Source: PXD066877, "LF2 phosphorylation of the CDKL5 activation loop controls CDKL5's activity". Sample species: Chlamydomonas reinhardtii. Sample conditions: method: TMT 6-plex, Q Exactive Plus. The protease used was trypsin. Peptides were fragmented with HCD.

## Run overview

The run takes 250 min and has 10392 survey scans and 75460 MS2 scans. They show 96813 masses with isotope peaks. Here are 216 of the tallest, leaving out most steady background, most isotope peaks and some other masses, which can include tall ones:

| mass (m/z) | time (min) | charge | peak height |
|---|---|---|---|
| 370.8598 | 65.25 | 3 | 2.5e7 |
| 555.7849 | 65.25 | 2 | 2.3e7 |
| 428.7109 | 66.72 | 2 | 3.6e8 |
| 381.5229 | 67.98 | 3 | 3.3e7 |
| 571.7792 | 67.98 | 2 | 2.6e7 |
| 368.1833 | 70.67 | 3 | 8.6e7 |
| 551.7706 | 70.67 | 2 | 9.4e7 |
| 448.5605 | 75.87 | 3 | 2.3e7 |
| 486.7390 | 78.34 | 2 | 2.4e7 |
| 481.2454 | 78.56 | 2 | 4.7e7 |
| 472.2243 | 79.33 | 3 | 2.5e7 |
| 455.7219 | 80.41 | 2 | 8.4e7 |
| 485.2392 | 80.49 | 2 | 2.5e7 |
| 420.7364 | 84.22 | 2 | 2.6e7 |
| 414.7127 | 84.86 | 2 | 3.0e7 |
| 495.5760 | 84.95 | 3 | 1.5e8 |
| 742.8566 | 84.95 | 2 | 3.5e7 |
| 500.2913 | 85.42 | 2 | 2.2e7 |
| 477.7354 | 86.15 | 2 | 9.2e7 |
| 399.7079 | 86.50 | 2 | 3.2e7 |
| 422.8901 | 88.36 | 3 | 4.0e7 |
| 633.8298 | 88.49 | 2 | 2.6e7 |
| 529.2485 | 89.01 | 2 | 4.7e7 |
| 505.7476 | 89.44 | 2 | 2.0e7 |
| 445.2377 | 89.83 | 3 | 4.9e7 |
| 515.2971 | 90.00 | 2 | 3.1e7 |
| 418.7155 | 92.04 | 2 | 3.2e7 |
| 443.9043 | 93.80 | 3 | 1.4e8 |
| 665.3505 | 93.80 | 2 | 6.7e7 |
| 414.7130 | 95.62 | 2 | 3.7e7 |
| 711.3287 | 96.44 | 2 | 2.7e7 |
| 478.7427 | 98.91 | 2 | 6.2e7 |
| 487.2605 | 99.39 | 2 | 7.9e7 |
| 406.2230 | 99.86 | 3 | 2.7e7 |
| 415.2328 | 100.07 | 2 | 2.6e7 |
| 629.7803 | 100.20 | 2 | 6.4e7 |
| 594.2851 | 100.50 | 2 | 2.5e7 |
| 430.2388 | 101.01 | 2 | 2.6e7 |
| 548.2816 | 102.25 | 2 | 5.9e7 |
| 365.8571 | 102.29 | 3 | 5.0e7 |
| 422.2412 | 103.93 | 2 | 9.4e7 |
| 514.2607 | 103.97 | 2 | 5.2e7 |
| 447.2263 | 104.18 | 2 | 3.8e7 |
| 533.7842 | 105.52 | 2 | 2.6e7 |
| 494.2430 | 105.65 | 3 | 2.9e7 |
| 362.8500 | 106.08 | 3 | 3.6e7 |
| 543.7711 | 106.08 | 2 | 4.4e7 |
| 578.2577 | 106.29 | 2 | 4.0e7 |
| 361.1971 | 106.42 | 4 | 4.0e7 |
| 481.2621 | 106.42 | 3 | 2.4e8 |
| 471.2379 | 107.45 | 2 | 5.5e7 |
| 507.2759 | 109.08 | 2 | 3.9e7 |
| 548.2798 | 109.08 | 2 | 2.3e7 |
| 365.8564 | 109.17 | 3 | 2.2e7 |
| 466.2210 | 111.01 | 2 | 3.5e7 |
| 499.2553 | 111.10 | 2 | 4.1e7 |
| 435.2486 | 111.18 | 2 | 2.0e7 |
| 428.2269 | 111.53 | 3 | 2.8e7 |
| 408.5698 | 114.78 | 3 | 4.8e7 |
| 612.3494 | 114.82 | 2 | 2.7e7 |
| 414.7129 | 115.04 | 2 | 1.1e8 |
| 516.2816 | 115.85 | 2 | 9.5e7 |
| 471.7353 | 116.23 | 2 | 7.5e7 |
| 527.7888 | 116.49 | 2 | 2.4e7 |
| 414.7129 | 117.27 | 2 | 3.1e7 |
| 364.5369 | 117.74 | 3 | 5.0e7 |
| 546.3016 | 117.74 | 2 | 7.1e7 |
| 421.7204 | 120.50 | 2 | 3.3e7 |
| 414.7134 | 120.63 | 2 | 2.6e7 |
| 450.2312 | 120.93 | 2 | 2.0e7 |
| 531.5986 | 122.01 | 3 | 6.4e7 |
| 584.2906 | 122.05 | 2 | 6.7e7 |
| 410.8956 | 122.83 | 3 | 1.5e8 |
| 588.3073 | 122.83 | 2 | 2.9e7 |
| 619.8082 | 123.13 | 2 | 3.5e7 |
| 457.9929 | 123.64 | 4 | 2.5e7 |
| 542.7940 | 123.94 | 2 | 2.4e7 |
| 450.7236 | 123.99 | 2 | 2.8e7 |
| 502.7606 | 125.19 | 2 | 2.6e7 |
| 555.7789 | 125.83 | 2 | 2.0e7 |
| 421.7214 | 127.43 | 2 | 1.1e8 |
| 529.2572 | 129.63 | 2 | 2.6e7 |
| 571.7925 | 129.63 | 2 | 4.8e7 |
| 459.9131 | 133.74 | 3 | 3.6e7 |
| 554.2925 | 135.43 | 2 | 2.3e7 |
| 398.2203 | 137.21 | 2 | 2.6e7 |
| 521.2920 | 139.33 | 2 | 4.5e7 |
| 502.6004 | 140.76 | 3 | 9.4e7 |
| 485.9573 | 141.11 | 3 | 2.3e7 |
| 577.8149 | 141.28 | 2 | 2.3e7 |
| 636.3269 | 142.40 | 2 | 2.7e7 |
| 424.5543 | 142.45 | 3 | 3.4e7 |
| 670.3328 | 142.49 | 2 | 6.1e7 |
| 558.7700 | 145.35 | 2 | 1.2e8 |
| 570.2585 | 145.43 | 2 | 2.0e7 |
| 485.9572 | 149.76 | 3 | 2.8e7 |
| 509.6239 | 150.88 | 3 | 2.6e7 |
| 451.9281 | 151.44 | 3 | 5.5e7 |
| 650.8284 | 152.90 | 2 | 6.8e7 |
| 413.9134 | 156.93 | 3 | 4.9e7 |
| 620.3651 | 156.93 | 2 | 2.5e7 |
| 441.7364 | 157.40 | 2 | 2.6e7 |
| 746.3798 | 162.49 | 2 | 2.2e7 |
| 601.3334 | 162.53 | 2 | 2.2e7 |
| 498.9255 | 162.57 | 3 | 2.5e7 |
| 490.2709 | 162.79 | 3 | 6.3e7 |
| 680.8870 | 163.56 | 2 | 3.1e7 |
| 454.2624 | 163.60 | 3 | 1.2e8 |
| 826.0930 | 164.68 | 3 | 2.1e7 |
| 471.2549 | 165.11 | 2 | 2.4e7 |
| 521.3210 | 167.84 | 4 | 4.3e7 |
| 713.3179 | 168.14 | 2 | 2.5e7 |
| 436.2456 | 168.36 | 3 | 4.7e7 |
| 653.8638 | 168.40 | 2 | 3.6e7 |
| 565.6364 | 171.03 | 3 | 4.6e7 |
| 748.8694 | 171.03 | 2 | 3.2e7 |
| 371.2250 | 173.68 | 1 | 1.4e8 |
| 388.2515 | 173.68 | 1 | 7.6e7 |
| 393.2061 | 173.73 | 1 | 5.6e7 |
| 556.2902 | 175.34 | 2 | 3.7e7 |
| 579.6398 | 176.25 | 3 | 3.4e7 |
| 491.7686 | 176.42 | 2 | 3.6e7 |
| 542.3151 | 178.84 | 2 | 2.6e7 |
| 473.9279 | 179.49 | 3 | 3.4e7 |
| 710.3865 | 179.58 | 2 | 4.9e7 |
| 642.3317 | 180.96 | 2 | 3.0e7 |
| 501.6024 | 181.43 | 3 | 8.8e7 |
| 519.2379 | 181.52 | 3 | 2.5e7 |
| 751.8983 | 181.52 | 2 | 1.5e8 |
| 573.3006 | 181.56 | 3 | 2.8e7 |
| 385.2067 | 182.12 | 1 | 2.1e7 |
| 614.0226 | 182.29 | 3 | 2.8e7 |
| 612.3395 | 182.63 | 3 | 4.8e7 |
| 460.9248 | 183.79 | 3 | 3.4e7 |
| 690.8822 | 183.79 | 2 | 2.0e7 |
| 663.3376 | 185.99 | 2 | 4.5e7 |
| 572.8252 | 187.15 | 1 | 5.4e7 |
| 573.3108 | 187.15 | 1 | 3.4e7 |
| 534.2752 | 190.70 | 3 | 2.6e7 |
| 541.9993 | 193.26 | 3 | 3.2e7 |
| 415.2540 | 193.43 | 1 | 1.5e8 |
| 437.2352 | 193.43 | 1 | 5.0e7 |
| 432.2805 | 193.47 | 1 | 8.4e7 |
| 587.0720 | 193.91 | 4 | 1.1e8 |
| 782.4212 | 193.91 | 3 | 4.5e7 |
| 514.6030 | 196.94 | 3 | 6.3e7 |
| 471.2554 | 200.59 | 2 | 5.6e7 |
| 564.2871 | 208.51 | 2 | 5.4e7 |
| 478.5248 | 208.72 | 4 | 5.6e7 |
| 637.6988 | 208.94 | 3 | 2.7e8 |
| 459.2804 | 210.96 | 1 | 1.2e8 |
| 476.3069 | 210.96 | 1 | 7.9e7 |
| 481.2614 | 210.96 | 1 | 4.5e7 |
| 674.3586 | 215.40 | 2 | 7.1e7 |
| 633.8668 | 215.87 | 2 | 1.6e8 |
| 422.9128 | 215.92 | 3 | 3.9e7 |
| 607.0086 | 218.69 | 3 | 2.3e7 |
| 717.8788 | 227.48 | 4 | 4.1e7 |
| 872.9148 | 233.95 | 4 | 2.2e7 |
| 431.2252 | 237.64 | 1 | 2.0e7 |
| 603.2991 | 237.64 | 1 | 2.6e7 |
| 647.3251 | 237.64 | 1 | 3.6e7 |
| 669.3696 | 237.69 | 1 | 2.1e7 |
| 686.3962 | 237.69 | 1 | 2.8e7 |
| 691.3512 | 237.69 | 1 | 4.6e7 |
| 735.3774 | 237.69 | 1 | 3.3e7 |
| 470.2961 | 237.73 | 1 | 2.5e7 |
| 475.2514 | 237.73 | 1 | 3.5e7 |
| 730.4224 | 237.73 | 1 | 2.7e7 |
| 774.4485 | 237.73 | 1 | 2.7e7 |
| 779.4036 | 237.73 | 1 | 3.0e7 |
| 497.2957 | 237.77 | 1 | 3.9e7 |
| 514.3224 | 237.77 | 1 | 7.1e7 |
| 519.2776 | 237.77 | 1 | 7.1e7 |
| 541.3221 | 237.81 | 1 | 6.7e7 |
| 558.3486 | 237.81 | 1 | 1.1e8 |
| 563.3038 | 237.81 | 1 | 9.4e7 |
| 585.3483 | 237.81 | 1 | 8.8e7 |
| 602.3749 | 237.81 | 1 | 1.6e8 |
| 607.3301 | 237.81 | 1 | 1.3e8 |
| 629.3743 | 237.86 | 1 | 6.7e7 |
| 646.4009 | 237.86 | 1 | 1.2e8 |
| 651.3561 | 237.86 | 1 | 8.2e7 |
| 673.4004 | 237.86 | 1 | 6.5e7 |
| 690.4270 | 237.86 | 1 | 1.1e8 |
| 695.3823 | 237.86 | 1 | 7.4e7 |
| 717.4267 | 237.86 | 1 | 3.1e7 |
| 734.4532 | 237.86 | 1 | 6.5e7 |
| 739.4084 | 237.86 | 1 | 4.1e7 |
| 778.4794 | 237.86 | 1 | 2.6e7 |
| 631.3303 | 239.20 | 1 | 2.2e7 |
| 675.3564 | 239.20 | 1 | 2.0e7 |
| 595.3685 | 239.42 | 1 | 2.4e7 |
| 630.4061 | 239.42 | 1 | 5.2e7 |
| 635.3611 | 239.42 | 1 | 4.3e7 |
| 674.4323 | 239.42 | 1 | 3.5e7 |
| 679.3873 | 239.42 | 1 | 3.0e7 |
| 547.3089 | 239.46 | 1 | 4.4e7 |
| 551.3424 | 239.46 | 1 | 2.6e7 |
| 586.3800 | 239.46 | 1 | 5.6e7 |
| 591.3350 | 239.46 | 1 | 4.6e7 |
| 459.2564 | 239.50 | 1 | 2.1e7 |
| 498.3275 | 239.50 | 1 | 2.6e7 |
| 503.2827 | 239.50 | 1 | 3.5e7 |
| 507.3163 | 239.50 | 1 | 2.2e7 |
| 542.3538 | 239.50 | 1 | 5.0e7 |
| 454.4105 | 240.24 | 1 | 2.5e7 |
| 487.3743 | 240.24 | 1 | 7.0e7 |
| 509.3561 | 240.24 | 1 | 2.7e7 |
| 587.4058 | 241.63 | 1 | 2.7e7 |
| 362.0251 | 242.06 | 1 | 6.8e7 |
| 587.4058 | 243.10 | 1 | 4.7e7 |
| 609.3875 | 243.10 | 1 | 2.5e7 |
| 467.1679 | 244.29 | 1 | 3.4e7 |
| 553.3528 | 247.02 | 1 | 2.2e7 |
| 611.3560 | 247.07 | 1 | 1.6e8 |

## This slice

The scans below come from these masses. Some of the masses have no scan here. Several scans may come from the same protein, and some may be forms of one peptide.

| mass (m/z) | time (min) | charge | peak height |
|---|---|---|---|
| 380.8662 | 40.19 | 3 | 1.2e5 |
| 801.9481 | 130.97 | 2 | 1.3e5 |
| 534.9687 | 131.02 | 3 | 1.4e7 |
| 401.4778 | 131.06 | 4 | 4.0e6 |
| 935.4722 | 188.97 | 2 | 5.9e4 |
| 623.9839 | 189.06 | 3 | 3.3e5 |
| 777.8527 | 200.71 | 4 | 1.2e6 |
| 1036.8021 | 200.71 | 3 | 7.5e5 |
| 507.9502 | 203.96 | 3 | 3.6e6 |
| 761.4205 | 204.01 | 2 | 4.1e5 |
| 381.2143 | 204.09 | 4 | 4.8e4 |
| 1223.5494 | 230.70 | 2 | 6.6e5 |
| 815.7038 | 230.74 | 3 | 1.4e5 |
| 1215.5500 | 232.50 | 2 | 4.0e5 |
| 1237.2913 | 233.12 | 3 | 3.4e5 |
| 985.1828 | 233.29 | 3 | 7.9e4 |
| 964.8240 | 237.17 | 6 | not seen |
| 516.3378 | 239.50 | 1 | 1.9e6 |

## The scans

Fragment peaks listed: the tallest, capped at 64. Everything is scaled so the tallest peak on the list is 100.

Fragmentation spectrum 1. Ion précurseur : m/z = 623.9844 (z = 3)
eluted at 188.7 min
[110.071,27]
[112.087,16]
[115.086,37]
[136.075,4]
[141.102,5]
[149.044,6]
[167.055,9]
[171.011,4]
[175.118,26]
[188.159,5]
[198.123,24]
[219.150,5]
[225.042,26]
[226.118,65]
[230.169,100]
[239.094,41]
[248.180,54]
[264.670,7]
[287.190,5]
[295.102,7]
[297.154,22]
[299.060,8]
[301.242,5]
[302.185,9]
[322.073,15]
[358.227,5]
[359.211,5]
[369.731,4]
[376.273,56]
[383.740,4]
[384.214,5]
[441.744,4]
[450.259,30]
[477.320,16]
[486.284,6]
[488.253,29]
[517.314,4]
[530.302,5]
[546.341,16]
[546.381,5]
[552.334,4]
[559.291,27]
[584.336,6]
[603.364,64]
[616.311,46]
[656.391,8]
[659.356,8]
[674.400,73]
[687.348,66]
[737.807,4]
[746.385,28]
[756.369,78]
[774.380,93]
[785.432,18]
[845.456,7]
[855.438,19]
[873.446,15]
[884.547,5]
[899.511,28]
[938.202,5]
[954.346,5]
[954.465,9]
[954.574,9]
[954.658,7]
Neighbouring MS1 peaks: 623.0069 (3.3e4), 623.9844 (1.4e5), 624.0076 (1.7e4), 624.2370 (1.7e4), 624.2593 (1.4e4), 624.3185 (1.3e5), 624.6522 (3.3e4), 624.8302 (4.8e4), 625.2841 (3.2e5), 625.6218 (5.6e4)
Candidates, best first:
* [+229.1629]-EEAGASVPQAGS[+79.9663]TK[+229.1629]	secure
Fragment matches: 376.273 -> y1, 477.320 -> y2, 756.369 -> y13^2+, 359.211 -> b1, 488.253 -> b2, 559.291 -> b3, 616.311 -> b4, 687.348 -> b5, 774.380 -> b6, 873.446 -> b7, 546.341 -> y3-98, 603.364 -> y4-98, 302.185 -> y4-98^2+, 674.400 -> y5-98, 899.511 -> y7-98, 450.259 -> y7-98^2+, 855.438 -> b7-18, 659.356 -> a5, 746.385 -> a6, 845.456 -> a7, 198.123 -> internal PQ-28, 226.118 -> internal PQ, 297.154 -> internal PQA, 230.169 -> intact tag

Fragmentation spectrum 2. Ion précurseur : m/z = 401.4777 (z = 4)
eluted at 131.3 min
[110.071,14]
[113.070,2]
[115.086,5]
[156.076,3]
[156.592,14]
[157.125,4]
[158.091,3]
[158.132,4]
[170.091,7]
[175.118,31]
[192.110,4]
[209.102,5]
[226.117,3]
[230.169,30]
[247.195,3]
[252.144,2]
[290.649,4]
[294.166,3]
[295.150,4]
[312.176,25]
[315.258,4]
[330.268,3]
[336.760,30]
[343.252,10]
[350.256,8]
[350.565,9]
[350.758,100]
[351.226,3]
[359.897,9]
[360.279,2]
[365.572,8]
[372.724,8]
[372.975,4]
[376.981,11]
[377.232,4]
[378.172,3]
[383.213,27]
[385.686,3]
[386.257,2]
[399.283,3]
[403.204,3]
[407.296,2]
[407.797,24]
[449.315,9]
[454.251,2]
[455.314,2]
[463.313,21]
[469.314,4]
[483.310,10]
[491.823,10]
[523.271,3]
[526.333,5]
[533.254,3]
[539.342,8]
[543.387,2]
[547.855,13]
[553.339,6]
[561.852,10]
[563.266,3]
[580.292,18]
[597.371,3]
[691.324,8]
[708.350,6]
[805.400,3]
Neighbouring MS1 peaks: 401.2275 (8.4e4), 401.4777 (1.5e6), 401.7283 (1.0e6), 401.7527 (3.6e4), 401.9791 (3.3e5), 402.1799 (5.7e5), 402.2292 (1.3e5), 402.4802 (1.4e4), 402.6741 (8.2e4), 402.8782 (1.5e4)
Candidates, best first:
* [+229.1629]-LK[+229.1629]PQGS[+79.9663]AAHR	secure
Fragment matches: 175.118 -> y1, 312.176 -> y2, 156.592 -> y2^2+, 383.213 -> y3, 192.110 -> y3^2+, 454.251 -> y4, 343.252 -> b1, 350.758 -> b2^2+, 399.283 -> b3^2+, 463.313 -> b4^2+, 491.823 -> b5^2+, 158.091 -> y1-17, 294.166 -> y2-18, 295.150 -> y2-17, 523.271 -> y5-98, 580.292 -> y6-98, 290.649 -> y6-98^2+, 708.350 -> y7-98, 805.400 -> y8-98, 403.204 -> y8-98^2+, 483.310 -> b5-17^2+, 526.333 -> b6-98^2+, 561.852 -> b7-98^2+, 597.371 -> b8-98^2+, 315.258 -> a1, 376.981 -> parent-98^4+, 209.102 -> internal AH, 226.117 -> internal PQ, 455.314 -> internal K[+229.1629]P, 110.071 -> immonium H, 230.169 -> intact tag, 377.232 -> parent-98^4+ isotope

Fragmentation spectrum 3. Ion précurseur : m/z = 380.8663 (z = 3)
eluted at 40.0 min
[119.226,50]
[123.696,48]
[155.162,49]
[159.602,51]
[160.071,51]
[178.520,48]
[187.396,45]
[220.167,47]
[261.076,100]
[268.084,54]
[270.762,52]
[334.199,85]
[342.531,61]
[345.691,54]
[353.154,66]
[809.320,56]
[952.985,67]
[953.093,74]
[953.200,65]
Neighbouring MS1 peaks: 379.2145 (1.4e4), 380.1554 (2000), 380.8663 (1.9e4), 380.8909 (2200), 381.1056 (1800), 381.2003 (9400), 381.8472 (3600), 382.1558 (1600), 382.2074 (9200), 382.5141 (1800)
Candidates, best first: none found

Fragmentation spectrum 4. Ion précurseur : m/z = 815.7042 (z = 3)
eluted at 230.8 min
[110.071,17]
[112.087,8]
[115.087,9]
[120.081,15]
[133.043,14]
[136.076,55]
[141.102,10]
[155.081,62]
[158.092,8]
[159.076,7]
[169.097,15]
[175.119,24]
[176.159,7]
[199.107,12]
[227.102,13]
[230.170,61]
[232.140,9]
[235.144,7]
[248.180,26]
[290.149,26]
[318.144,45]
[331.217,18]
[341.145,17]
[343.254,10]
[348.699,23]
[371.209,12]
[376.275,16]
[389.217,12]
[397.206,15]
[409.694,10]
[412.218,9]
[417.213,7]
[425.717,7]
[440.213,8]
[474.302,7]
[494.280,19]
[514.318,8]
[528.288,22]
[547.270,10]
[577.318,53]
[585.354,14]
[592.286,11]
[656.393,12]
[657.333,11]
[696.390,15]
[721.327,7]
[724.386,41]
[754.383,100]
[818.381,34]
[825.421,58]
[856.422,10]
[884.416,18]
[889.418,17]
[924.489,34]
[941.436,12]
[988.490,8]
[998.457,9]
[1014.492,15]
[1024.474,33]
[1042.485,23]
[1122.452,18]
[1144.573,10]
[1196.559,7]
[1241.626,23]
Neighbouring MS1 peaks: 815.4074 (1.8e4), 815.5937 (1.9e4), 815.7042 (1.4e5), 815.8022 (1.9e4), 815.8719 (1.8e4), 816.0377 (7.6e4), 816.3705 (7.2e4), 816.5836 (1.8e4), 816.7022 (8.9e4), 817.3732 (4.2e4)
Candidates, best first:
* [+229.1629]-TYT[+79.9663]FC[+57.0215]GTPGYVAPENVM[+15.9949]GR	probable
Fragment matches: 175.119 -> y1, 232.140 -> y2, 592.286 -> y5, 721.327 -> y6, 818.381 -> y7, 409.694 -> y7^2+, 889.418 -> y8, 988.490 -> y9, 331.217 -> b1, 494.280 -> b2, 158.092 -> y1-17, 528.288 -> y5-64, 657.333 -> y6-64, 754.383 -> y7-64, 825.421 -> y8-64, 924.489 -> y9-64, 1144.573 -> y11-64, 1241.626 -> y12-64, 577.318 -> b3-98, 724.386 -> b4-98, 884.416 -> b5-98, 941.436 -> b6-98, 1042.485 -> b7-98, 1122.452 -> b7-18, 1196.559 -> b9-98, 318.144 -> internal PGY, 341.145 -> internal PEN, 397.206 -> internal VAPE, 417.213 -> internal PGYV, 440.213 -> internal PENV, 112.087 -> immonium R-17, 120.081 -> immonium F, 133.043 -> immonium C(cam), 136.076 -> immonium Y, 230.170 -> intact tag

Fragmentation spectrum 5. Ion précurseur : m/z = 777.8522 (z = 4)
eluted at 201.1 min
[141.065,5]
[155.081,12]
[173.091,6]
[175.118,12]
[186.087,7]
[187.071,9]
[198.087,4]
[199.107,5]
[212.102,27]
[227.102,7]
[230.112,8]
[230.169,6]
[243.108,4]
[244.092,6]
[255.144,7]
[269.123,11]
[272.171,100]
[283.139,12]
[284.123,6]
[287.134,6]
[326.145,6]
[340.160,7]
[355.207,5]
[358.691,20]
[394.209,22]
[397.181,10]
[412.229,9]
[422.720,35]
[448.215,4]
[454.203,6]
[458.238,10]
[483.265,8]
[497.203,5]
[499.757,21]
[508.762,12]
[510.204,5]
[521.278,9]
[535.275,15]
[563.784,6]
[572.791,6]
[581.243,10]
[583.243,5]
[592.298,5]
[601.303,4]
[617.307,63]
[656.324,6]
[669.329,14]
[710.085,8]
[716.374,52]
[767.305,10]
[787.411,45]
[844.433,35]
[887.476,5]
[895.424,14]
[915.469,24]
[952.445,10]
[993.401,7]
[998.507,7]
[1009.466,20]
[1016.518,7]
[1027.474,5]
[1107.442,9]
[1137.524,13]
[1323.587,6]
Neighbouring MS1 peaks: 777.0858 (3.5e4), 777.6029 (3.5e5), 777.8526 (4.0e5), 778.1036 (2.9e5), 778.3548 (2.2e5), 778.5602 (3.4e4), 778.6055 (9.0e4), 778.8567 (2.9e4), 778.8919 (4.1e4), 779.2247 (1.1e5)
Candidates, best first:
* [+229.1629]-NASDVAGATAGGAGAGTGAGEGAGGPEGEAGT[+79.9663]PR picked at isotope +1	secure
Fragment matches: 175.118 -> y1, 272.171 -> y2, 510.204 -> y4, 581.243 -> y5, 767.305 -> y7, 993.401 -> y9, 497.203 -> y9^2+, 1107.442 -> y11, 617.307 -> b4, 716.374 -> b5, 787.411 -> b6, 844.433 -> b7, 915.469 -> b8, 1016.518 -> b9, 255.144 -> y2-17, 355.207 -> y3-98, 412.229 -> y4-98, 483.265 -> y5-98, 669.329 -> y7-98, 895.424 -> y9-98, 448.215 -> y9-98^2+, 952.445 -> y10-98, 1009.466 -> y11-98, 1137.524 -> y13-98, 1323.587 -> y15-98, 998.507 -> b9-18, 887.476 -> a8, 155.081 -> internal GP, 173.091 -> internal AT, 186.087 -> internal AGG, 187.071 -> internal GE, 199.107 -> internal PE-28, 212.102 -> internal GGP, 227.102 -> internal PE, 230.112 -> internal GAT, 243.108 -> internal GGAG, 244.092 -> internal GEG, 283.139 -> internal AGGP, 284.123 -> internal GPE, 287.134 -> internal TAGG, 230.169 -> intact tag

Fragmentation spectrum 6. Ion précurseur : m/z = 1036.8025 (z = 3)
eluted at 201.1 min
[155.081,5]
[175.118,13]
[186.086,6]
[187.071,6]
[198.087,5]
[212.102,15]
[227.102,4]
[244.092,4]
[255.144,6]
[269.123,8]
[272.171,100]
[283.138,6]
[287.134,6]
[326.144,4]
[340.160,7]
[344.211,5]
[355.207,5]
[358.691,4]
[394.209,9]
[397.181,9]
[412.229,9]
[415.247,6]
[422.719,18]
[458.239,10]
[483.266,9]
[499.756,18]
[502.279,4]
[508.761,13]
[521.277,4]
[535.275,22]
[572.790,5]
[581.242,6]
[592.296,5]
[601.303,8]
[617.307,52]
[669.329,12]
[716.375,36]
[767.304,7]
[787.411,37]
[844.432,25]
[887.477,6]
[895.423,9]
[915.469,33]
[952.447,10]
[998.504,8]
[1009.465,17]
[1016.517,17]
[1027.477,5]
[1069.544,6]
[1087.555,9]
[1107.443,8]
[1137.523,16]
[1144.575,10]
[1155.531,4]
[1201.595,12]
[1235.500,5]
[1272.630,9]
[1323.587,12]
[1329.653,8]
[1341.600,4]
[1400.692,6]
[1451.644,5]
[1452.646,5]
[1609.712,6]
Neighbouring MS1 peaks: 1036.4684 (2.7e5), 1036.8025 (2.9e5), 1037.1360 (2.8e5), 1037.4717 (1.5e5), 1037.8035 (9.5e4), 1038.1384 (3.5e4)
Candidates, best first:
* [+229.1629]-NASDVAGATAGGAGAGTGAGEGAGGPEGEAGT[+79.9663]PR picked at isotope +1	secure
Fragment matches: 175.118 -> y1, 272.171 -> y2, 581.242 -> y5, 767.304 -> y7, 1107.443 -> y11, 1235.500 -> y13, 344.211 -> b1, 415.247 -> b2, 502.279 -> b3, 617.307 -> b4, 716.375 -> b5, 787.411 -> b6, 844.432 -> b7, 915.469 -> b8, 1016.517 -> b9, 1087.555 -> b10, 1144.575 -> b11, 1201.595 -> b12, 1272.630 -> b13, 1329.653 -> b14, 1400.692 -> b15, 255.144 -> y2-17, 355.207 -> y3-98, 412.229 -> y4-98, 483.266 -> y5-98, 669.329 -> y7-98, 895.423 -> y9-98, 952.447 -> y10-98, 1009.465 -> y11-98, 1137.523 -> y13-98, 1323.587 -> y15-98, 1451.644 -> y17-98, 1609.712 -> y19-98, 998.504 -> b9-18, 1069.544 -> b10-18, 887.477 -> a8, 155.081 -> internal GP, 186.086 -> internal AGG, 187.071 -> internal GE, 212.102 -> internal GGP, 227.102 -> internal PE, 244.092 -> internal GEG, 283.138 -> internal AGGP, 287.134 -> internal TAGG, 1452.646 -> y17-98 isotope

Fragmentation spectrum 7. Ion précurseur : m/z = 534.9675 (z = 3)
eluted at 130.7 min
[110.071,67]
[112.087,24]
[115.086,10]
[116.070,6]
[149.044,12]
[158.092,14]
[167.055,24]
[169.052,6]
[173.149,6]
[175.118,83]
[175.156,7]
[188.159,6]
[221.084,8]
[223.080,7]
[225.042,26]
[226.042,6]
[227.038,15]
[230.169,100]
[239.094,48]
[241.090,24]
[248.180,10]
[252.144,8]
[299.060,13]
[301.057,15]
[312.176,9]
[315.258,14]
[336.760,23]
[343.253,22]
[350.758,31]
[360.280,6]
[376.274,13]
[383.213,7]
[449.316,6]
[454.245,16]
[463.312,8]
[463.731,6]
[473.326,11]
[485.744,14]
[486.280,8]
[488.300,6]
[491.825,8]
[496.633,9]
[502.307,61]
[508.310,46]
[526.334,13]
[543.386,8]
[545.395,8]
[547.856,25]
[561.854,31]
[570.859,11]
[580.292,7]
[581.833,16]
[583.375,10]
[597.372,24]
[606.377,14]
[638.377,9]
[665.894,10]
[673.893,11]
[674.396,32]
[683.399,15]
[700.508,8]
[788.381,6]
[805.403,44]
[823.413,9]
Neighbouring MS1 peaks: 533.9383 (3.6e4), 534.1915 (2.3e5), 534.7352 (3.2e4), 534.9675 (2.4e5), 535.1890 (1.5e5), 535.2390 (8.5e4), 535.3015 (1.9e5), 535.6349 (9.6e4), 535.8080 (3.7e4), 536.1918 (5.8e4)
Same neutral mass as scan 2, in a different charge state. Shared peaks include scan 2's b1, b2^2+, b4^2+, b5^2+, y1, y2, y3 and y4.
Candidates, best first:
* [+229.1629]-LK[+229.1629]PQGS[+79.9663]AAHR	secure
Fragment matches: 175.118 -> y1, 312.176 -> y2, 383.213 -> y3, 454.245 -> y4, 343.253 -> b1, 700.508 -> b2, 350.758 -> b2^2+, 463.312 -> b4^2+, 491.825 -> b5^2+, 158.092 -> y1-17, 580.292 -> y6-98, 805.403 -> y8-98, 581.833 -> y9-98^2+, 526.334 -> b6-98^2+, 561.854 -> b7-98^2+, 597.372 -> b8-98^2+, 665.894 -> b9-98^2+, 315.258 -> a1, 502.307 -> parent-98^3+, 583.375 -> internal K[+229.1629]PQ, 110.071 -> immonium H, 112.087 -> immonium R-17, 230.169 -> intact tag

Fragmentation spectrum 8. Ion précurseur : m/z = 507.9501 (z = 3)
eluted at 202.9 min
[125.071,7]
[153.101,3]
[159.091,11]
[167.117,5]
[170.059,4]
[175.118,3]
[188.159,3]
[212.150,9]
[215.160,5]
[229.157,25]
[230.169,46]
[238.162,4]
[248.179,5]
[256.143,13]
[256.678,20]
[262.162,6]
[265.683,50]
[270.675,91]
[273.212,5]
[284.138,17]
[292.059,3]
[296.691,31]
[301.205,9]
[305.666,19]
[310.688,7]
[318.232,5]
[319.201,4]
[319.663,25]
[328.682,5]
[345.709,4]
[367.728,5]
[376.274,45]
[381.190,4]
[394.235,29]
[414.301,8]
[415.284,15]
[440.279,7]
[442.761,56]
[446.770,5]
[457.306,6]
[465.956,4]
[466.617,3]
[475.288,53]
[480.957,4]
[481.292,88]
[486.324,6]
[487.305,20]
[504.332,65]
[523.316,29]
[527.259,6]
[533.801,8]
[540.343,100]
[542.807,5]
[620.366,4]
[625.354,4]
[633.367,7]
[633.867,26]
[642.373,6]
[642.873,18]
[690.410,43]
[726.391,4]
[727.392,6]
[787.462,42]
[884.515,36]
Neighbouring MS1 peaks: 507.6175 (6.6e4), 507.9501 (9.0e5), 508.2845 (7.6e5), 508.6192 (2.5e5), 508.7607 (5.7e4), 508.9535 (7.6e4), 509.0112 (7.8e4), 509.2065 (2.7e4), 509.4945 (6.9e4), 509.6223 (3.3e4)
Candidates, best first:
* [+229.1629]-ART[+79.9663]PPWQK[+229.1629]	secure
Fragment matches: 376.274 -> y1, 504.332 -> y2, 690.410 -> y3, 345.709 -> y3^2+, 787.462 -> y4, 394.235 -> y4^2+, 884.515 -> y5, 442.761 -> y5^2+, 301.205 -> b1, 457.306 -> b2, 229.157 -> b2^2+, 319.663 -> b3^2+, 486.324 -> y2-18, 487.305 -> y2-17, 440.279 -> b2-17, 540.343 -> b3-98, 270.675 -> b3-98^2+, 319.201 -> b4-98^2+, 367.728 -> b5-98^2+, 273.212 -> a1, 475.288 -> parent-98^3+, 256.143 -> internal PW-28, 284.138 -> internal PW, 381.190 -> internal PPW, 159.091 -> immonium W, 230.169 -> intact tag

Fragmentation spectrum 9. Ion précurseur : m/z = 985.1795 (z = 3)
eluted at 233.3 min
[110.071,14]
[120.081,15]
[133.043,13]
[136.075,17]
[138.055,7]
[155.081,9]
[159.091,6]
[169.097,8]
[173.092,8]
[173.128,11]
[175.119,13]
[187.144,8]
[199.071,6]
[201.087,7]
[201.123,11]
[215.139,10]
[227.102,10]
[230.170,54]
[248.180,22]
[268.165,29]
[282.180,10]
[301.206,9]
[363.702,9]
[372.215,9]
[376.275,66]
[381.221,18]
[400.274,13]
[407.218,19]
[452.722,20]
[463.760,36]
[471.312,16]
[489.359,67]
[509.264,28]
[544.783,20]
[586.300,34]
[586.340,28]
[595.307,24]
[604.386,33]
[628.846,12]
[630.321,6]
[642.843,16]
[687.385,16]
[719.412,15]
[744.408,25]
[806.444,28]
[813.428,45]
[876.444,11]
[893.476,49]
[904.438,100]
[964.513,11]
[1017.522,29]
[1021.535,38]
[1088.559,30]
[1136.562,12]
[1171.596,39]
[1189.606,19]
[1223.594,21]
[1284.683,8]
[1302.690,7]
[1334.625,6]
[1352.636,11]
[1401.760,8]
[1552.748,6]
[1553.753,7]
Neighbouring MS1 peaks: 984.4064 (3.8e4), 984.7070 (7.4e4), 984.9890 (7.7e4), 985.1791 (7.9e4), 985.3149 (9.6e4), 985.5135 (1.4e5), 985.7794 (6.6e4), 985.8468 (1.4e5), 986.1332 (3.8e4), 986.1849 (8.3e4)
Candidates, best first:
* [+229.1629]-AVADTGC[+57.0215]LATLVSLESDGASSDDLK[+229.1629]	probable
Fragment matches: 376.275 -> y1, 489.359 -> y2, 604.386 -> y3, 719.412 -> y4, 806.444 -> y5, 893.476 -> y6, 964.513 -> y7, 1021.535 -> y8, 1136.562 -> y9, 1223.594 -> y10, 1352.636 -> y11, 1552.748 -> y13, 301.206 -> b1, 400.274 -> b2, 471.312 -> b3, 586.340 -> b4, 687.385 -> b5, 744.408 -> b6, 904.438 -> b7, 1017.522 -> b8, 1088.559 -> b9, 1189.606 -> b10, 1302.690 -> b11, 1401.760 -> b12, 876.444 -> y6-17, 1334.625 -> y11-18, 1171.596 -> b10-18, 1284.683 -> b11-18, 155.081 -> internal AT-18, 173.092 -> internal AT, 173.128 -> internal SL-28, 187.144 -> internal TL-28, 201.123 -> internal SL, 215.139 -> internal TL, 133.043 -> immonium C(cam), 230.170 -> intact tag, 1553.753 -> y13 isotope

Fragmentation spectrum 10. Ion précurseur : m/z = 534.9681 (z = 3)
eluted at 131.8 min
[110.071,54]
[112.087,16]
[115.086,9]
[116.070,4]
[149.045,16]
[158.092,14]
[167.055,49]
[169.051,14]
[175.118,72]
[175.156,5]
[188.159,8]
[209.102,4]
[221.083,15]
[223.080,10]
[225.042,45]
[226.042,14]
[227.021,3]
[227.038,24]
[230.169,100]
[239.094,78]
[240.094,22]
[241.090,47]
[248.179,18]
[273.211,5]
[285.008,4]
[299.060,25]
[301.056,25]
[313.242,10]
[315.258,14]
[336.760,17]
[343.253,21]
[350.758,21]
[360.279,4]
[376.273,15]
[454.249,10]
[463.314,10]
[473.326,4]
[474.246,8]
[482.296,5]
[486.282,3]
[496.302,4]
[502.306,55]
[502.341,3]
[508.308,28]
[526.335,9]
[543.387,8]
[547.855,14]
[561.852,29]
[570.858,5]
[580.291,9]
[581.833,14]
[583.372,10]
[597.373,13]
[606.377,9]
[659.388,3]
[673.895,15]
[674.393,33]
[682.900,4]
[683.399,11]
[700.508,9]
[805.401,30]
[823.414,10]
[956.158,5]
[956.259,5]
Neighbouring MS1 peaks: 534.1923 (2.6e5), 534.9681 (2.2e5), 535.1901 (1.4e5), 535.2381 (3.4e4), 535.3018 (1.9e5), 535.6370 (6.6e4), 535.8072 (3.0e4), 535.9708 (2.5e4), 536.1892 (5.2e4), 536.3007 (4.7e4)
The same neutral mass as scan 2, at another charge and at about the same time. The peaks in common include scan 2's b1, b2^2+, b4^2+, y1 and y4.
Candidates, best first:
* [+229.1629]-LK[+229.1629]PQGS[+79.9663]AAHR	secure
Fragment matches: 175.118 -> y1, 454.249 -> y4, 343.253 -> b1, 700.508 -> b2, 350.758 -> b2^2+, 463.314 -> b4^2+, 158.092 -> y1-17, 580.291 -> y6-98, 805.401 -> y8-98, 581.833 -> y9-98^2+, 526.335 -> b6-98^2+, 561.852 -> b7-98^2+, 597.373 -> b8-98^2+, 315.258 -> a1, 502.306 -> parent-98^3+, 583.372 -> internal K[+229.1629]PQ, 110.071 -> immonium H, 112.087 -> immonium R-17, 230.169 -> intact tag

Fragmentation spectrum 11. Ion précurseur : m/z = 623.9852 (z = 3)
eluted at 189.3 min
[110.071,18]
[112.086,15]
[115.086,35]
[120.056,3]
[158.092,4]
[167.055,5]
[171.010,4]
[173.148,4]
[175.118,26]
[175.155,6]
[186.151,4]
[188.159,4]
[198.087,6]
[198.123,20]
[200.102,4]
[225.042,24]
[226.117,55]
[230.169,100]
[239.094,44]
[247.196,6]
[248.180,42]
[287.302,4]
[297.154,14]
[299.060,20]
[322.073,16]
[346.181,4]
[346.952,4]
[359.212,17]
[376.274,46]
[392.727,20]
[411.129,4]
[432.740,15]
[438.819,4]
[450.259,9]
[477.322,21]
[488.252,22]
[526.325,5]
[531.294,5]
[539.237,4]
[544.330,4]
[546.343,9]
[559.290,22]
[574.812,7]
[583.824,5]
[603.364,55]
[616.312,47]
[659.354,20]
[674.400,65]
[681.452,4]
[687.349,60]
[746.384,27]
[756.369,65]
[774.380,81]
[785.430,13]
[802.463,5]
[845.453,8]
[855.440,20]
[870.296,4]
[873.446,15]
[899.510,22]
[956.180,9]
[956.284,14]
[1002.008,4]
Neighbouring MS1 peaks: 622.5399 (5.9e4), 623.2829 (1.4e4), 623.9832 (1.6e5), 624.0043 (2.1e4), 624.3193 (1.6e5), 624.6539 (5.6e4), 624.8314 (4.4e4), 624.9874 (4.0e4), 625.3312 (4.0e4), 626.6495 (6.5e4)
Same precursor as scan 1. The peaks in common include that scan's b3, b4, b5, b6, b7, y1, y2 and y13^2+.
Candidates, best first:
* [+229.1629]-EEAGASVPQAGS[+79.9663]TK[+229.1629]	secure
Fragment matches: 376.274 -> y1, 477.322 -> y2, 756.369 -> y13^2+, 359.212 -> b1, 488.252 -> b2, 559.290 -> b3, 616.312 -> b4, 687.349 -> b5, 774.380 -> b6, 873.446 -> b7, 546.343 -> y3-98, 603.364 -> y4-98, 674.400 -> y5-98, 802.463 -> y6-98, 899.510 -> y7-98, 450.259 -> y7-98^2+, 855.440 -> b7-18, 531.294 -> a3, 659.354 -> a5, 746.384 -> a6, 845.453 -> a7, 198.123 -> internal PQ-28, 200.102 -> internal QA, 226.117 -> internal PQ, 297.154 -> internal PQA, 230.169 -> intact tag

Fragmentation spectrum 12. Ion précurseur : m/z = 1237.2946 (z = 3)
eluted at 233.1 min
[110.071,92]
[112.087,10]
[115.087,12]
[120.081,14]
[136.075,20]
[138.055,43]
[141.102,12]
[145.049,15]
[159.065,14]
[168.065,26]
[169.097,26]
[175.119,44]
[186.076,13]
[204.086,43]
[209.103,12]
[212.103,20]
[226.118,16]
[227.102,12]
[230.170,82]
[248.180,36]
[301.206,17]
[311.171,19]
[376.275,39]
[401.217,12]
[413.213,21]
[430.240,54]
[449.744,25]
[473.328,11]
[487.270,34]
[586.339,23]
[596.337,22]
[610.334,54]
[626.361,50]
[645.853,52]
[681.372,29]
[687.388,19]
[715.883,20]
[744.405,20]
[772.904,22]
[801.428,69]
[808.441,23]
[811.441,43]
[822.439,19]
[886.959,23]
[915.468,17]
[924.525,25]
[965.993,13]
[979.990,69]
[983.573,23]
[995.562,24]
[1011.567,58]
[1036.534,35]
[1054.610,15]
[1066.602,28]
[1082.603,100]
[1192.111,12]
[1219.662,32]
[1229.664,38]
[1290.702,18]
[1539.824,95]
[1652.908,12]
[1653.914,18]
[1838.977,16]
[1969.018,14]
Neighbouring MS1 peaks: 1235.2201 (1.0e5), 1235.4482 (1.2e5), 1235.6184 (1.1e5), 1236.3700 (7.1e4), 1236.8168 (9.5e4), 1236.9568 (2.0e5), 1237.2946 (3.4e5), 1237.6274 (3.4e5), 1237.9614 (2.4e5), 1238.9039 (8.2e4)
Candidates, best first:
* [+229.1629]-AGEVTGGPLAHAAS[+79.9663]GGVEGELPNVYAALGQPVPASR picked at isotope +1	secure
Fragment matches: 175.119 -> y1, 430.240 -> y4, 626.361 -> y6, 811.441 -> y8, 924.525 -> y9, 995.562 -> y10, 1066.602 -> y11, 1229.664 -> y12, 1539.824 -> y15, 1652.908 -> y16, 1838.977 -> y18, 301.206 -> b1, 487.270 -> b3, 586.339 -> b4, 687.388 -> b5, 744.405 -> b6, 801.428 -> b7, 1011.567 -> b9, 1082.603 -> b10, 1219.662 -> b11, 610.334 -> b11^2+, 1290.702 -> b12, 645.853 -> b12^2+, 681.372 -> b13^2+, 413.213 -> y4-17, 715.883 -> b14-98^2+, 772.904 -> b16-98^2+, 822.439 -> b17-98^2+, 886.959 -> b18-98^2+, 915.468 -> b19-98^2+, 979.990 -> b20-98^2+, 1036.534 -> b21-98^2+, 983.573 -> a9, 1054.610 -> a10, 141.102 -> internal PA-28, 169.097 -> internal PA, 209.103 -> internal AH, 212.103 -> internal PN, 226.118 -> internal QP, 311.171 -> internal PNV, 110.071 -> immonium H, 112.087 -> immonium R-17, 136.075 -> immonium Y, 230.170 -> intact tag, 1653.914 -> y16 isotope

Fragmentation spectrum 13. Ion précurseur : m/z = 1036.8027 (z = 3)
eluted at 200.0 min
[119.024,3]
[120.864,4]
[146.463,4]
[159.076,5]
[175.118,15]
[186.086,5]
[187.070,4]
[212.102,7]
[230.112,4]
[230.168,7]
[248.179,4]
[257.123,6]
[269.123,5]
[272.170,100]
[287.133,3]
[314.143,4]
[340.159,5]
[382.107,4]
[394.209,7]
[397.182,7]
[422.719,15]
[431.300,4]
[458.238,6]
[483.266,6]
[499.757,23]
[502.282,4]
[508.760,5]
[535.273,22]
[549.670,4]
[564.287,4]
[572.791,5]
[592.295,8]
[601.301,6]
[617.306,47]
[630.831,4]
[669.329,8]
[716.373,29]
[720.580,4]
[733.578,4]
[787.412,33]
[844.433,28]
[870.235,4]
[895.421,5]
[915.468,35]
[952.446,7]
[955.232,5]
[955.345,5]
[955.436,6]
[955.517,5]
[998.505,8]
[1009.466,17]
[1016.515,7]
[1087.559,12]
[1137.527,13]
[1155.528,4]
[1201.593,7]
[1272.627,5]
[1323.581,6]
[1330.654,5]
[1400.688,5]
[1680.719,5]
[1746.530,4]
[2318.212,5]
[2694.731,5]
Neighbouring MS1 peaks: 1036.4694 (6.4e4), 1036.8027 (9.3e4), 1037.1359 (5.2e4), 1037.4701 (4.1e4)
Candidates, best first:
* [+229.1629]-NASDVAGATAGGAGAGTGAGEGAGGPEGEAGT[+79.9663]PR picked at isotope +1	secure
Fragment matches: 175.118 -> y1, 272.170 -> y2, 502.282 -> b3, 617.306 -> b4, 716.373 -> b5, 787.412 -> b6, 844.433 -> b7, 915.468 -> b8, 1016.515 -> b9, 1087.559 -> b10, 1201.593 -> b12, 1272.627 -> b13, 1400.688 -> b15, 483.266 -> y5-98, 669.329 -> y7-98, 895.421 -> y9-98, 952.446 -> y10-98, 1009.466 -> y11-98, 1137.527 -> y13-98, 1323.581 -> y15-98, 998.505 -> b9-18, 159.076 -> internal AS, 186.086 -> internal AGG, 187.070 -> internal GE, 212.102 -> internal GGP, 230.112 -> internal GAT, 257.123 -> internal AGGA, 287.133 -> internal TAGG, 230.168 -> intact tag

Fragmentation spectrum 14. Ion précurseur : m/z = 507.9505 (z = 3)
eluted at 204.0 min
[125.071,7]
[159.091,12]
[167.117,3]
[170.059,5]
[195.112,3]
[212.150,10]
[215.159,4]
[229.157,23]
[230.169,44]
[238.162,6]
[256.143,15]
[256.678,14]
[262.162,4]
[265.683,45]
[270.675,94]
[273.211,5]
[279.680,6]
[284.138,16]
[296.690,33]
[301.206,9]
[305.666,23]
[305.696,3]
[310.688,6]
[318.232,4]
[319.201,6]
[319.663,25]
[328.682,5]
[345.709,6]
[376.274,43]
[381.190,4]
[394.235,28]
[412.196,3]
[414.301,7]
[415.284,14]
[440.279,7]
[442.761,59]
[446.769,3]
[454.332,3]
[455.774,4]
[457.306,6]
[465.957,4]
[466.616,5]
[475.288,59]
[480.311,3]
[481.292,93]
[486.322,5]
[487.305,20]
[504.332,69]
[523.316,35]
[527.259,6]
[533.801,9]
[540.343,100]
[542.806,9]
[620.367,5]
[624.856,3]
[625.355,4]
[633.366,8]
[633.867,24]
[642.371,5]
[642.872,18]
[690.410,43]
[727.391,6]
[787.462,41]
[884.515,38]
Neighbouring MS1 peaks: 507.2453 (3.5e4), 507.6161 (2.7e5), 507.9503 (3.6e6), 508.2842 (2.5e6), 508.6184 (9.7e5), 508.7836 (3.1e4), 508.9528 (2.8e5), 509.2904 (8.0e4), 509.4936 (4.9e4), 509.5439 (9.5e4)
Same precursor as scan 8. The peaks in common include that scan's y1, y2, y3, y3^2+, y4, y4^2+, y5 and y5^2+.
Candidates, best first:
* [+229.1629]-ART[+79.9663]PPWQK[+229.1629]	secure
Fragment matches: 376.274 -> y1, 504.332 -> y2, 690.410 -> y3, 345.709 -> y3^2+, 787.462 -> y4, 394.235 -> y4^2+, 884.515 -> y5, 442.761 -> y5^2+, 301.206 -> b1, 457.306 -> b2, 229.157 -> b2^2+, 319.663 -> b3^2+, 486.322 -> y2-18, 487.305 -> y2-17, 440.279 -> b2-17, 540.343 -> b3-98, 270.675 -> b3-98^2+, 319.201 -> b4-98^2+, 273.211 -> a1, 475.288 -> parent-98^3+, 167.117 -> internal PP-28, 195.112 -> internal PP, 256.143 -> internal PW-28, 284.138 -> internal PW, 381.190 -> internal PPW, 412.196 -> internal PWQ, 159.091 -> immonium W, 230.169 -> intact tag

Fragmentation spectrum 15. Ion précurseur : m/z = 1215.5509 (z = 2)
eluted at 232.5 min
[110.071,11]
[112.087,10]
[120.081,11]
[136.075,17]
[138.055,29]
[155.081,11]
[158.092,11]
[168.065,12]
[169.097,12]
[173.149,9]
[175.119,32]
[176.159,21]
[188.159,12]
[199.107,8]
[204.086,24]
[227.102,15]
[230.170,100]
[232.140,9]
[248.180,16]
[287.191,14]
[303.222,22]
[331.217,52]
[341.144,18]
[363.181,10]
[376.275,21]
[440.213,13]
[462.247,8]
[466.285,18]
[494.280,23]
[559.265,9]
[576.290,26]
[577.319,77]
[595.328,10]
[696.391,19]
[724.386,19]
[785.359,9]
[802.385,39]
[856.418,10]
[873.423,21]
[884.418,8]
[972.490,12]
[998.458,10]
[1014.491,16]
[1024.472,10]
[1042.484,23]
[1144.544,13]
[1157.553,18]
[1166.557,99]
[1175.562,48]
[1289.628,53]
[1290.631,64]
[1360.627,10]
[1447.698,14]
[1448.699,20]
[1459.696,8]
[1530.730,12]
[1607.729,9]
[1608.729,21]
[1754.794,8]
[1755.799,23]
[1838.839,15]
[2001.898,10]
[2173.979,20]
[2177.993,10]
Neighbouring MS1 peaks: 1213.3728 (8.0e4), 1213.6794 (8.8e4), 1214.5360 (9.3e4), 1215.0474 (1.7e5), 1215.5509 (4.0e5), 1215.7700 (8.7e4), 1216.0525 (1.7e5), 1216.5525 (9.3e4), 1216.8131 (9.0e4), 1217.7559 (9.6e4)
Candidates, best first:
* [+229.1629]-TYT[+79.9663]FC[+57.0215]GTPGYVAPENVMGR picked at isotope +1	secure
Fragment matches: 175.119 -> y1, 232.140 -> y2, 363.181 -> y3, 462.247 -> y4, 576.290 -> y5, 802.385 -> y7, 873.423 -> y8, 972.490 -> y9, 1289.628 -> y12, 1447.698 -> y14, 1607.729 -> y15, 1754.794 -> y16, 331.217 -> b1, 494.280 -> b2, 158.092 -> y1-17, 559.265 -> y5-17, 785.359 -> y7-17, 577.319 -> b3-98, 724.386 -> b4-98, 884.418 -> b5-98, 1042.484 -> b7-98, 303.222 -> a1, 466.285 -> a2, 155.081 -> internal PG, 169.097 -> internal AP, 199.107 -> internal TP, 227.102 -> internal PE, 341.144 -> internal PEN, 440.213 -> internal PENV, 112.087 -> immonium R-17, 120.081 -> immonium F, 136.075 -> immonium Y, 230.170 -> intact tag, 1290.631 -> y12 isotope, 1448.699 -> y14 isotope, 1608.729 -> y15 isotope, 1755.799 -> y16 isotope

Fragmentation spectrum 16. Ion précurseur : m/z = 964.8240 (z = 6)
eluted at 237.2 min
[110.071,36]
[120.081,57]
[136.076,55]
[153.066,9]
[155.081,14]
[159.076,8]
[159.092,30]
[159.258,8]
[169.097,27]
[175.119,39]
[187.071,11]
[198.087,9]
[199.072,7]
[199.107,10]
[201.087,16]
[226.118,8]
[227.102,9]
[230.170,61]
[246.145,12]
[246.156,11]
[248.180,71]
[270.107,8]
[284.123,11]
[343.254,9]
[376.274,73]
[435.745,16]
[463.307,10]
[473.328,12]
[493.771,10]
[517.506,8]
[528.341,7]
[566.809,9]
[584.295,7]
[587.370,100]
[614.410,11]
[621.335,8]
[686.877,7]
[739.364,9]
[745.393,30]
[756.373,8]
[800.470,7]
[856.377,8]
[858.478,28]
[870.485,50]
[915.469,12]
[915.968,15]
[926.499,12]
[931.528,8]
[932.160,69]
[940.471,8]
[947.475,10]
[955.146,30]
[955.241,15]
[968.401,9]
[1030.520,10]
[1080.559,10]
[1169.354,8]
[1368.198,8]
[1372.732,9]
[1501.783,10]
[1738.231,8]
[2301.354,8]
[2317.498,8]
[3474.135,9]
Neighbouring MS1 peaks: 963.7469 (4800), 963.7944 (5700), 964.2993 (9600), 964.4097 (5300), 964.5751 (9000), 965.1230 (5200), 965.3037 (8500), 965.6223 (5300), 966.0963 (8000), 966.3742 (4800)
Candidates, best first: unknown

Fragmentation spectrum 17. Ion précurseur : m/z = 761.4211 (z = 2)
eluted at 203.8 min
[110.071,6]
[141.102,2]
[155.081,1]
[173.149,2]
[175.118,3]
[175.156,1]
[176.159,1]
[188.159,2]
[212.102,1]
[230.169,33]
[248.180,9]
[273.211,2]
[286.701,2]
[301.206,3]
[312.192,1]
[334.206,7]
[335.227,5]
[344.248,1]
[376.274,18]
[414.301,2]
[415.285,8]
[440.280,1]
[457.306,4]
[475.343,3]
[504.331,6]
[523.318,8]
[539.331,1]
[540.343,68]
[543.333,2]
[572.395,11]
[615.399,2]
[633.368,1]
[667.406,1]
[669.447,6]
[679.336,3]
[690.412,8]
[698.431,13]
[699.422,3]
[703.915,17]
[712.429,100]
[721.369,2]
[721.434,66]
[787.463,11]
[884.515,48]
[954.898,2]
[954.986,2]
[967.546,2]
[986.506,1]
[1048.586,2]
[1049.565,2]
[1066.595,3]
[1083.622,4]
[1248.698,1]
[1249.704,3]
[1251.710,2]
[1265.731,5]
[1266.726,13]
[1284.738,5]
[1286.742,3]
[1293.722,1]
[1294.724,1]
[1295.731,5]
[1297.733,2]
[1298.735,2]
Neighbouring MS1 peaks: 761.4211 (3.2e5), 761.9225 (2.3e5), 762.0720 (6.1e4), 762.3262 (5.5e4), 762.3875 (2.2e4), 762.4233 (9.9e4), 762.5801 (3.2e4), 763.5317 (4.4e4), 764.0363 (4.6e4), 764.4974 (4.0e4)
Same neutral mass as scan 8, in a different charge state. Shared peaks include scan 8's b1, b2, y1, y2, y3, y4 and y5.
Candidates, best first:
* [+229.1629]-ART[+79.9663]PPWQK[+229.1629]	secure
Fragment matches: 376.274 -> y1, 504.331 -> y2, 690.412 -> y3, 787.463 -> y4, 884.515 -> y5, 301.206 -> b1, 457.306 -> b2, 967.546 -> y6-98, 440.280 -> b2-17, 540.343 -> b3-98, 1048.586 -> b7-98, 273.211 -> a1, 712.429 -> parent-98^2+, 230.169 -> intact tag

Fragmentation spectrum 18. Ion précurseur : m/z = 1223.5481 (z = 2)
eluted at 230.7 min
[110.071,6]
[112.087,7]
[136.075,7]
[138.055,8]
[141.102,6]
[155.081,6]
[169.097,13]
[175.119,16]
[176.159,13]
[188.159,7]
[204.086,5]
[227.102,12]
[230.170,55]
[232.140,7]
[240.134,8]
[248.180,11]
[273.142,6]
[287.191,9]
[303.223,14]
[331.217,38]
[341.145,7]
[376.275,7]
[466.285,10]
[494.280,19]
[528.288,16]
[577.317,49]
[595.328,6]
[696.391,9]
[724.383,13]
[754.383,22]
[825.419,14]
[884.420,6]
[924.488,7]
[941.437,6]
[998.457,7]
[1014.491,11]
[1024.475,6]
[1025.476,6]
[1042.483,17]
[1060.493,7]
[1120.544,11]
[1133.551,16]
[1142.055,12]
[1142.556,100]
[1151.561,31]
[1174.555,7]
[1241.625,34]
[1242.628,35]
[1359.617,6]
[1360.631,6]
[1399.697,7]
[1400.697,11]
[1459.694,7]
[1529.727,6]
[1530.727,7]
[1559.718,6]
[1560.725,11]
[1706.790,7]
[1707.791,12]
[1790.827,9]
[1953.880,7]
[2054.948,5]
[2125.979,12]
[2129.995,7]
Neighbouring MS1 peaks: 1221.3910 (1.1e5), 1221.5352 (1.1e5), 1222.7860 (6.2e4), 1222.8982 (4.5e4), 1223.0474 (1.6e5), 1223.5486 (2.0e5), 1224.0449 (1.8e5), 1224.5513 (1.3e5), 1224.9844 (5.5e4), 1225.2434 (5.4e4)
Candidates, best first:
* [+229.1629]-TYT[+79.9663]FC[+57.0215]GTPGYVAPENVM[+15.9949]GR picked at isotope +1	probable
* [+229.1629]-TYTFC[+57.0215]GT[+79.9663]PGYVAPENVM[+15.9949]GR picked at isotope +1	outside chance
These differ only in where the modification sits.
Fragment matches under the best match: 175.119 -> y1, 232.140 -> y2, 331.217 -> b1, 494.280 -> b2, 528.288 -> y5-64, 754.383 -> y7-64, 825.419 -> y8-64, 924.488 -> y9-64, 1241.625 -> y12-64, 1399.697 -> y14-64, 1559.718 -> y15-64, 1706.790 -> y16-64, 577.317 -> b3-98, 724.383 -> b4-98, 884.420 -> b5-98, 941.437 -> b6-98, 1042.483 -> b7-98, 1359.617 -> b10-98, 1529.727 -> b12-98, 303.223 -> a1, 466.285 -> a2, 341.145 -> internal PEN, 112.087 -> immonium R-17, 136.075 -> immonium Y, 230.170 -> intact tag, 1242.628 -> y12-64 isotope, 1360.631 -> b10-98 isotope, 1400.697 -> y14-64 isotope, 1530.727 -> b12-98 isotope, 1560.725 -> y15-64 isotope, 1707.791 -> y16-64 isotope

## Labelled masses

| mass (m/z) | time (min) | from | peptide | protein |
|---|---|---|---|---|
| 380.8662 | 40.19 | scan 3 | not assigned | - |
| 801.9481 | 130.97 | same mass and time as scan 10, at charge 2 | [+229.1629]-LK[+229.1629]PQGS[+79.9663]AAHR | cGMP-dependent protein kinase (A8JDQ7) |
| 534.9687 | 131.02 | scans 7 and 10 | [+229.1629]-LK[+229.1629]PQGS[+79.9663]AAHR | cGMP-dependent protein kinase (A8JDQ7) |
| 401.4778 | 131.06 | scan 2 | [+229.1629]-LK[+229.1629]PQGS[+79.9663]AAHR | cGMP-dependent protein kinase (A8JDQ7) |
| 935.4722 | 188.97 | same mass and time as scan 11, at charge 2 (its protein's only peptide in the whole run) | [+229.1629]-EEAGASVPQAGS[+79.9663]TK[+229.1629] | Uncharacterized protein (A0A2K3DZW8) (rests on one peptide) |
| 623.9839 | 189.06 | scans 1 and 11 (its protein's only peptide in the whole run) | [+229.1629]-EEAGASVPQAGS[+79.9663]TK[+229.1629] | Uncharacterized protein (A0A2K3DZW8) (rests on one peptide) |
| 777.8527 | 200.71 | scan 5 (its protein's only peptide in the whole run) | [+229.1629]-NASDVAGATAGGAGAGTGAGEGAGGPEGEAGT[+79.9663]PR picked at isotope +1 | Uncharacterized protein (A0A2K3DZW8) (rests on one peptide) |
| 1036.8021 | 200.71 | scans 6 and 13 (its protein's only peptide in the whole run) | [+229.1629]-NASDVAGATAGGAGAGTGAGEGAGGPEGEAGT[+79.9663]PR picked at isotope +1 | Uncharacterized protein (A0A2K3DZW8) (rests on one peptide) |
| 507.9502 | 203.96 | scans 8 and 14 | [+229.1629]-ART[+79.9663]PPWQK[+229.1629] | Uncharacterized protein (A0A2K3E4C8) |
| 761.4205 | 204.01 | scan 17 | [+229.1629]-ART[+79.9663]PPWQK[+229.1629] | Uncharacterized protein (A0A2K3E4C8) |
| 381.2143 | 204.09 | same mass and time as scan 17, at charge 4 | [+229.1629]-ART[+79.9663]PPWQK[+229.1629] | Uncharacterized protein (A0A2K3E4C8) |
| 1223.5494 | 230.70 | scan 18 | [+229.1629]-TYT[+79.9663]FC[+57.0215]GTPGYVAPENVM[+15.9949]GR picked at isotope +1 (site uncertain) | cGMP-dependent protein kinase (A8JDQ7) |
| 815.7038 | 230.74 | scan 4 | [+229.1629]-TYT[+79.9663]FC[+57.0215]GTPGYVAPENVM[+15.9949]GR | cGMP-dependent protein kinase (A8JDQ7) |
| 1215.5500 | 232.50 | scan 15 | [+229.1629]-TYT[+79.9663]FC[+57.0215]GTPGYVAPENVMGR picked at isotope +1 | cGMP-dependent protein kinase (A8JDQ7) |
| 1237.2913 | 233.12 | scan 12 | [+229.1629]-AGEVTGGPLAHAAS[+79.9663]GGVEGELPNVYAALGQPVPASR picked at isotope +1 | Uncharacterized protein (A0A2K3E4C8) |
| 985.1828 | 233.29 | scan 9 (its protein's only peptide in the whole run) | [+229.1629]-AVADTGC[+57.0215]LATLVSLESDGASSDDLK[+229.1629] | Sperm-associated antigen 6 (A0A2K3DEG1) (rests on one peptide) |
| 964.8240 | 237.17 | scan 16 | not assigned | - |
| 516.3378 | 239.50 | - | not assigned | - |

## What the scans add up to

- Scans 1, 5, 6, 11 and 13: 2 peptides of Uncharacterized protein (CHLRE_03g212305v5, A0A2K3DZW8). These scans cover residues 131-144 and 309-342 of its 931 residues.
- Scans 2, 4, 7, 10, 15 and 18: 2 peptides of cGMP-dependent protein kinase (CHLRE_12g493250v5, A8JDQ7). These scans cover residues 317-326 and 553-571 of its 720 residues.
- Scans 8, 12, 14 and 17: 2 peptides of Uncharacterized protein (CHLRE_02g142066v5, A0A2K3E4C8). These scans cover residues 119-154 and 433-440 of its 625 residues.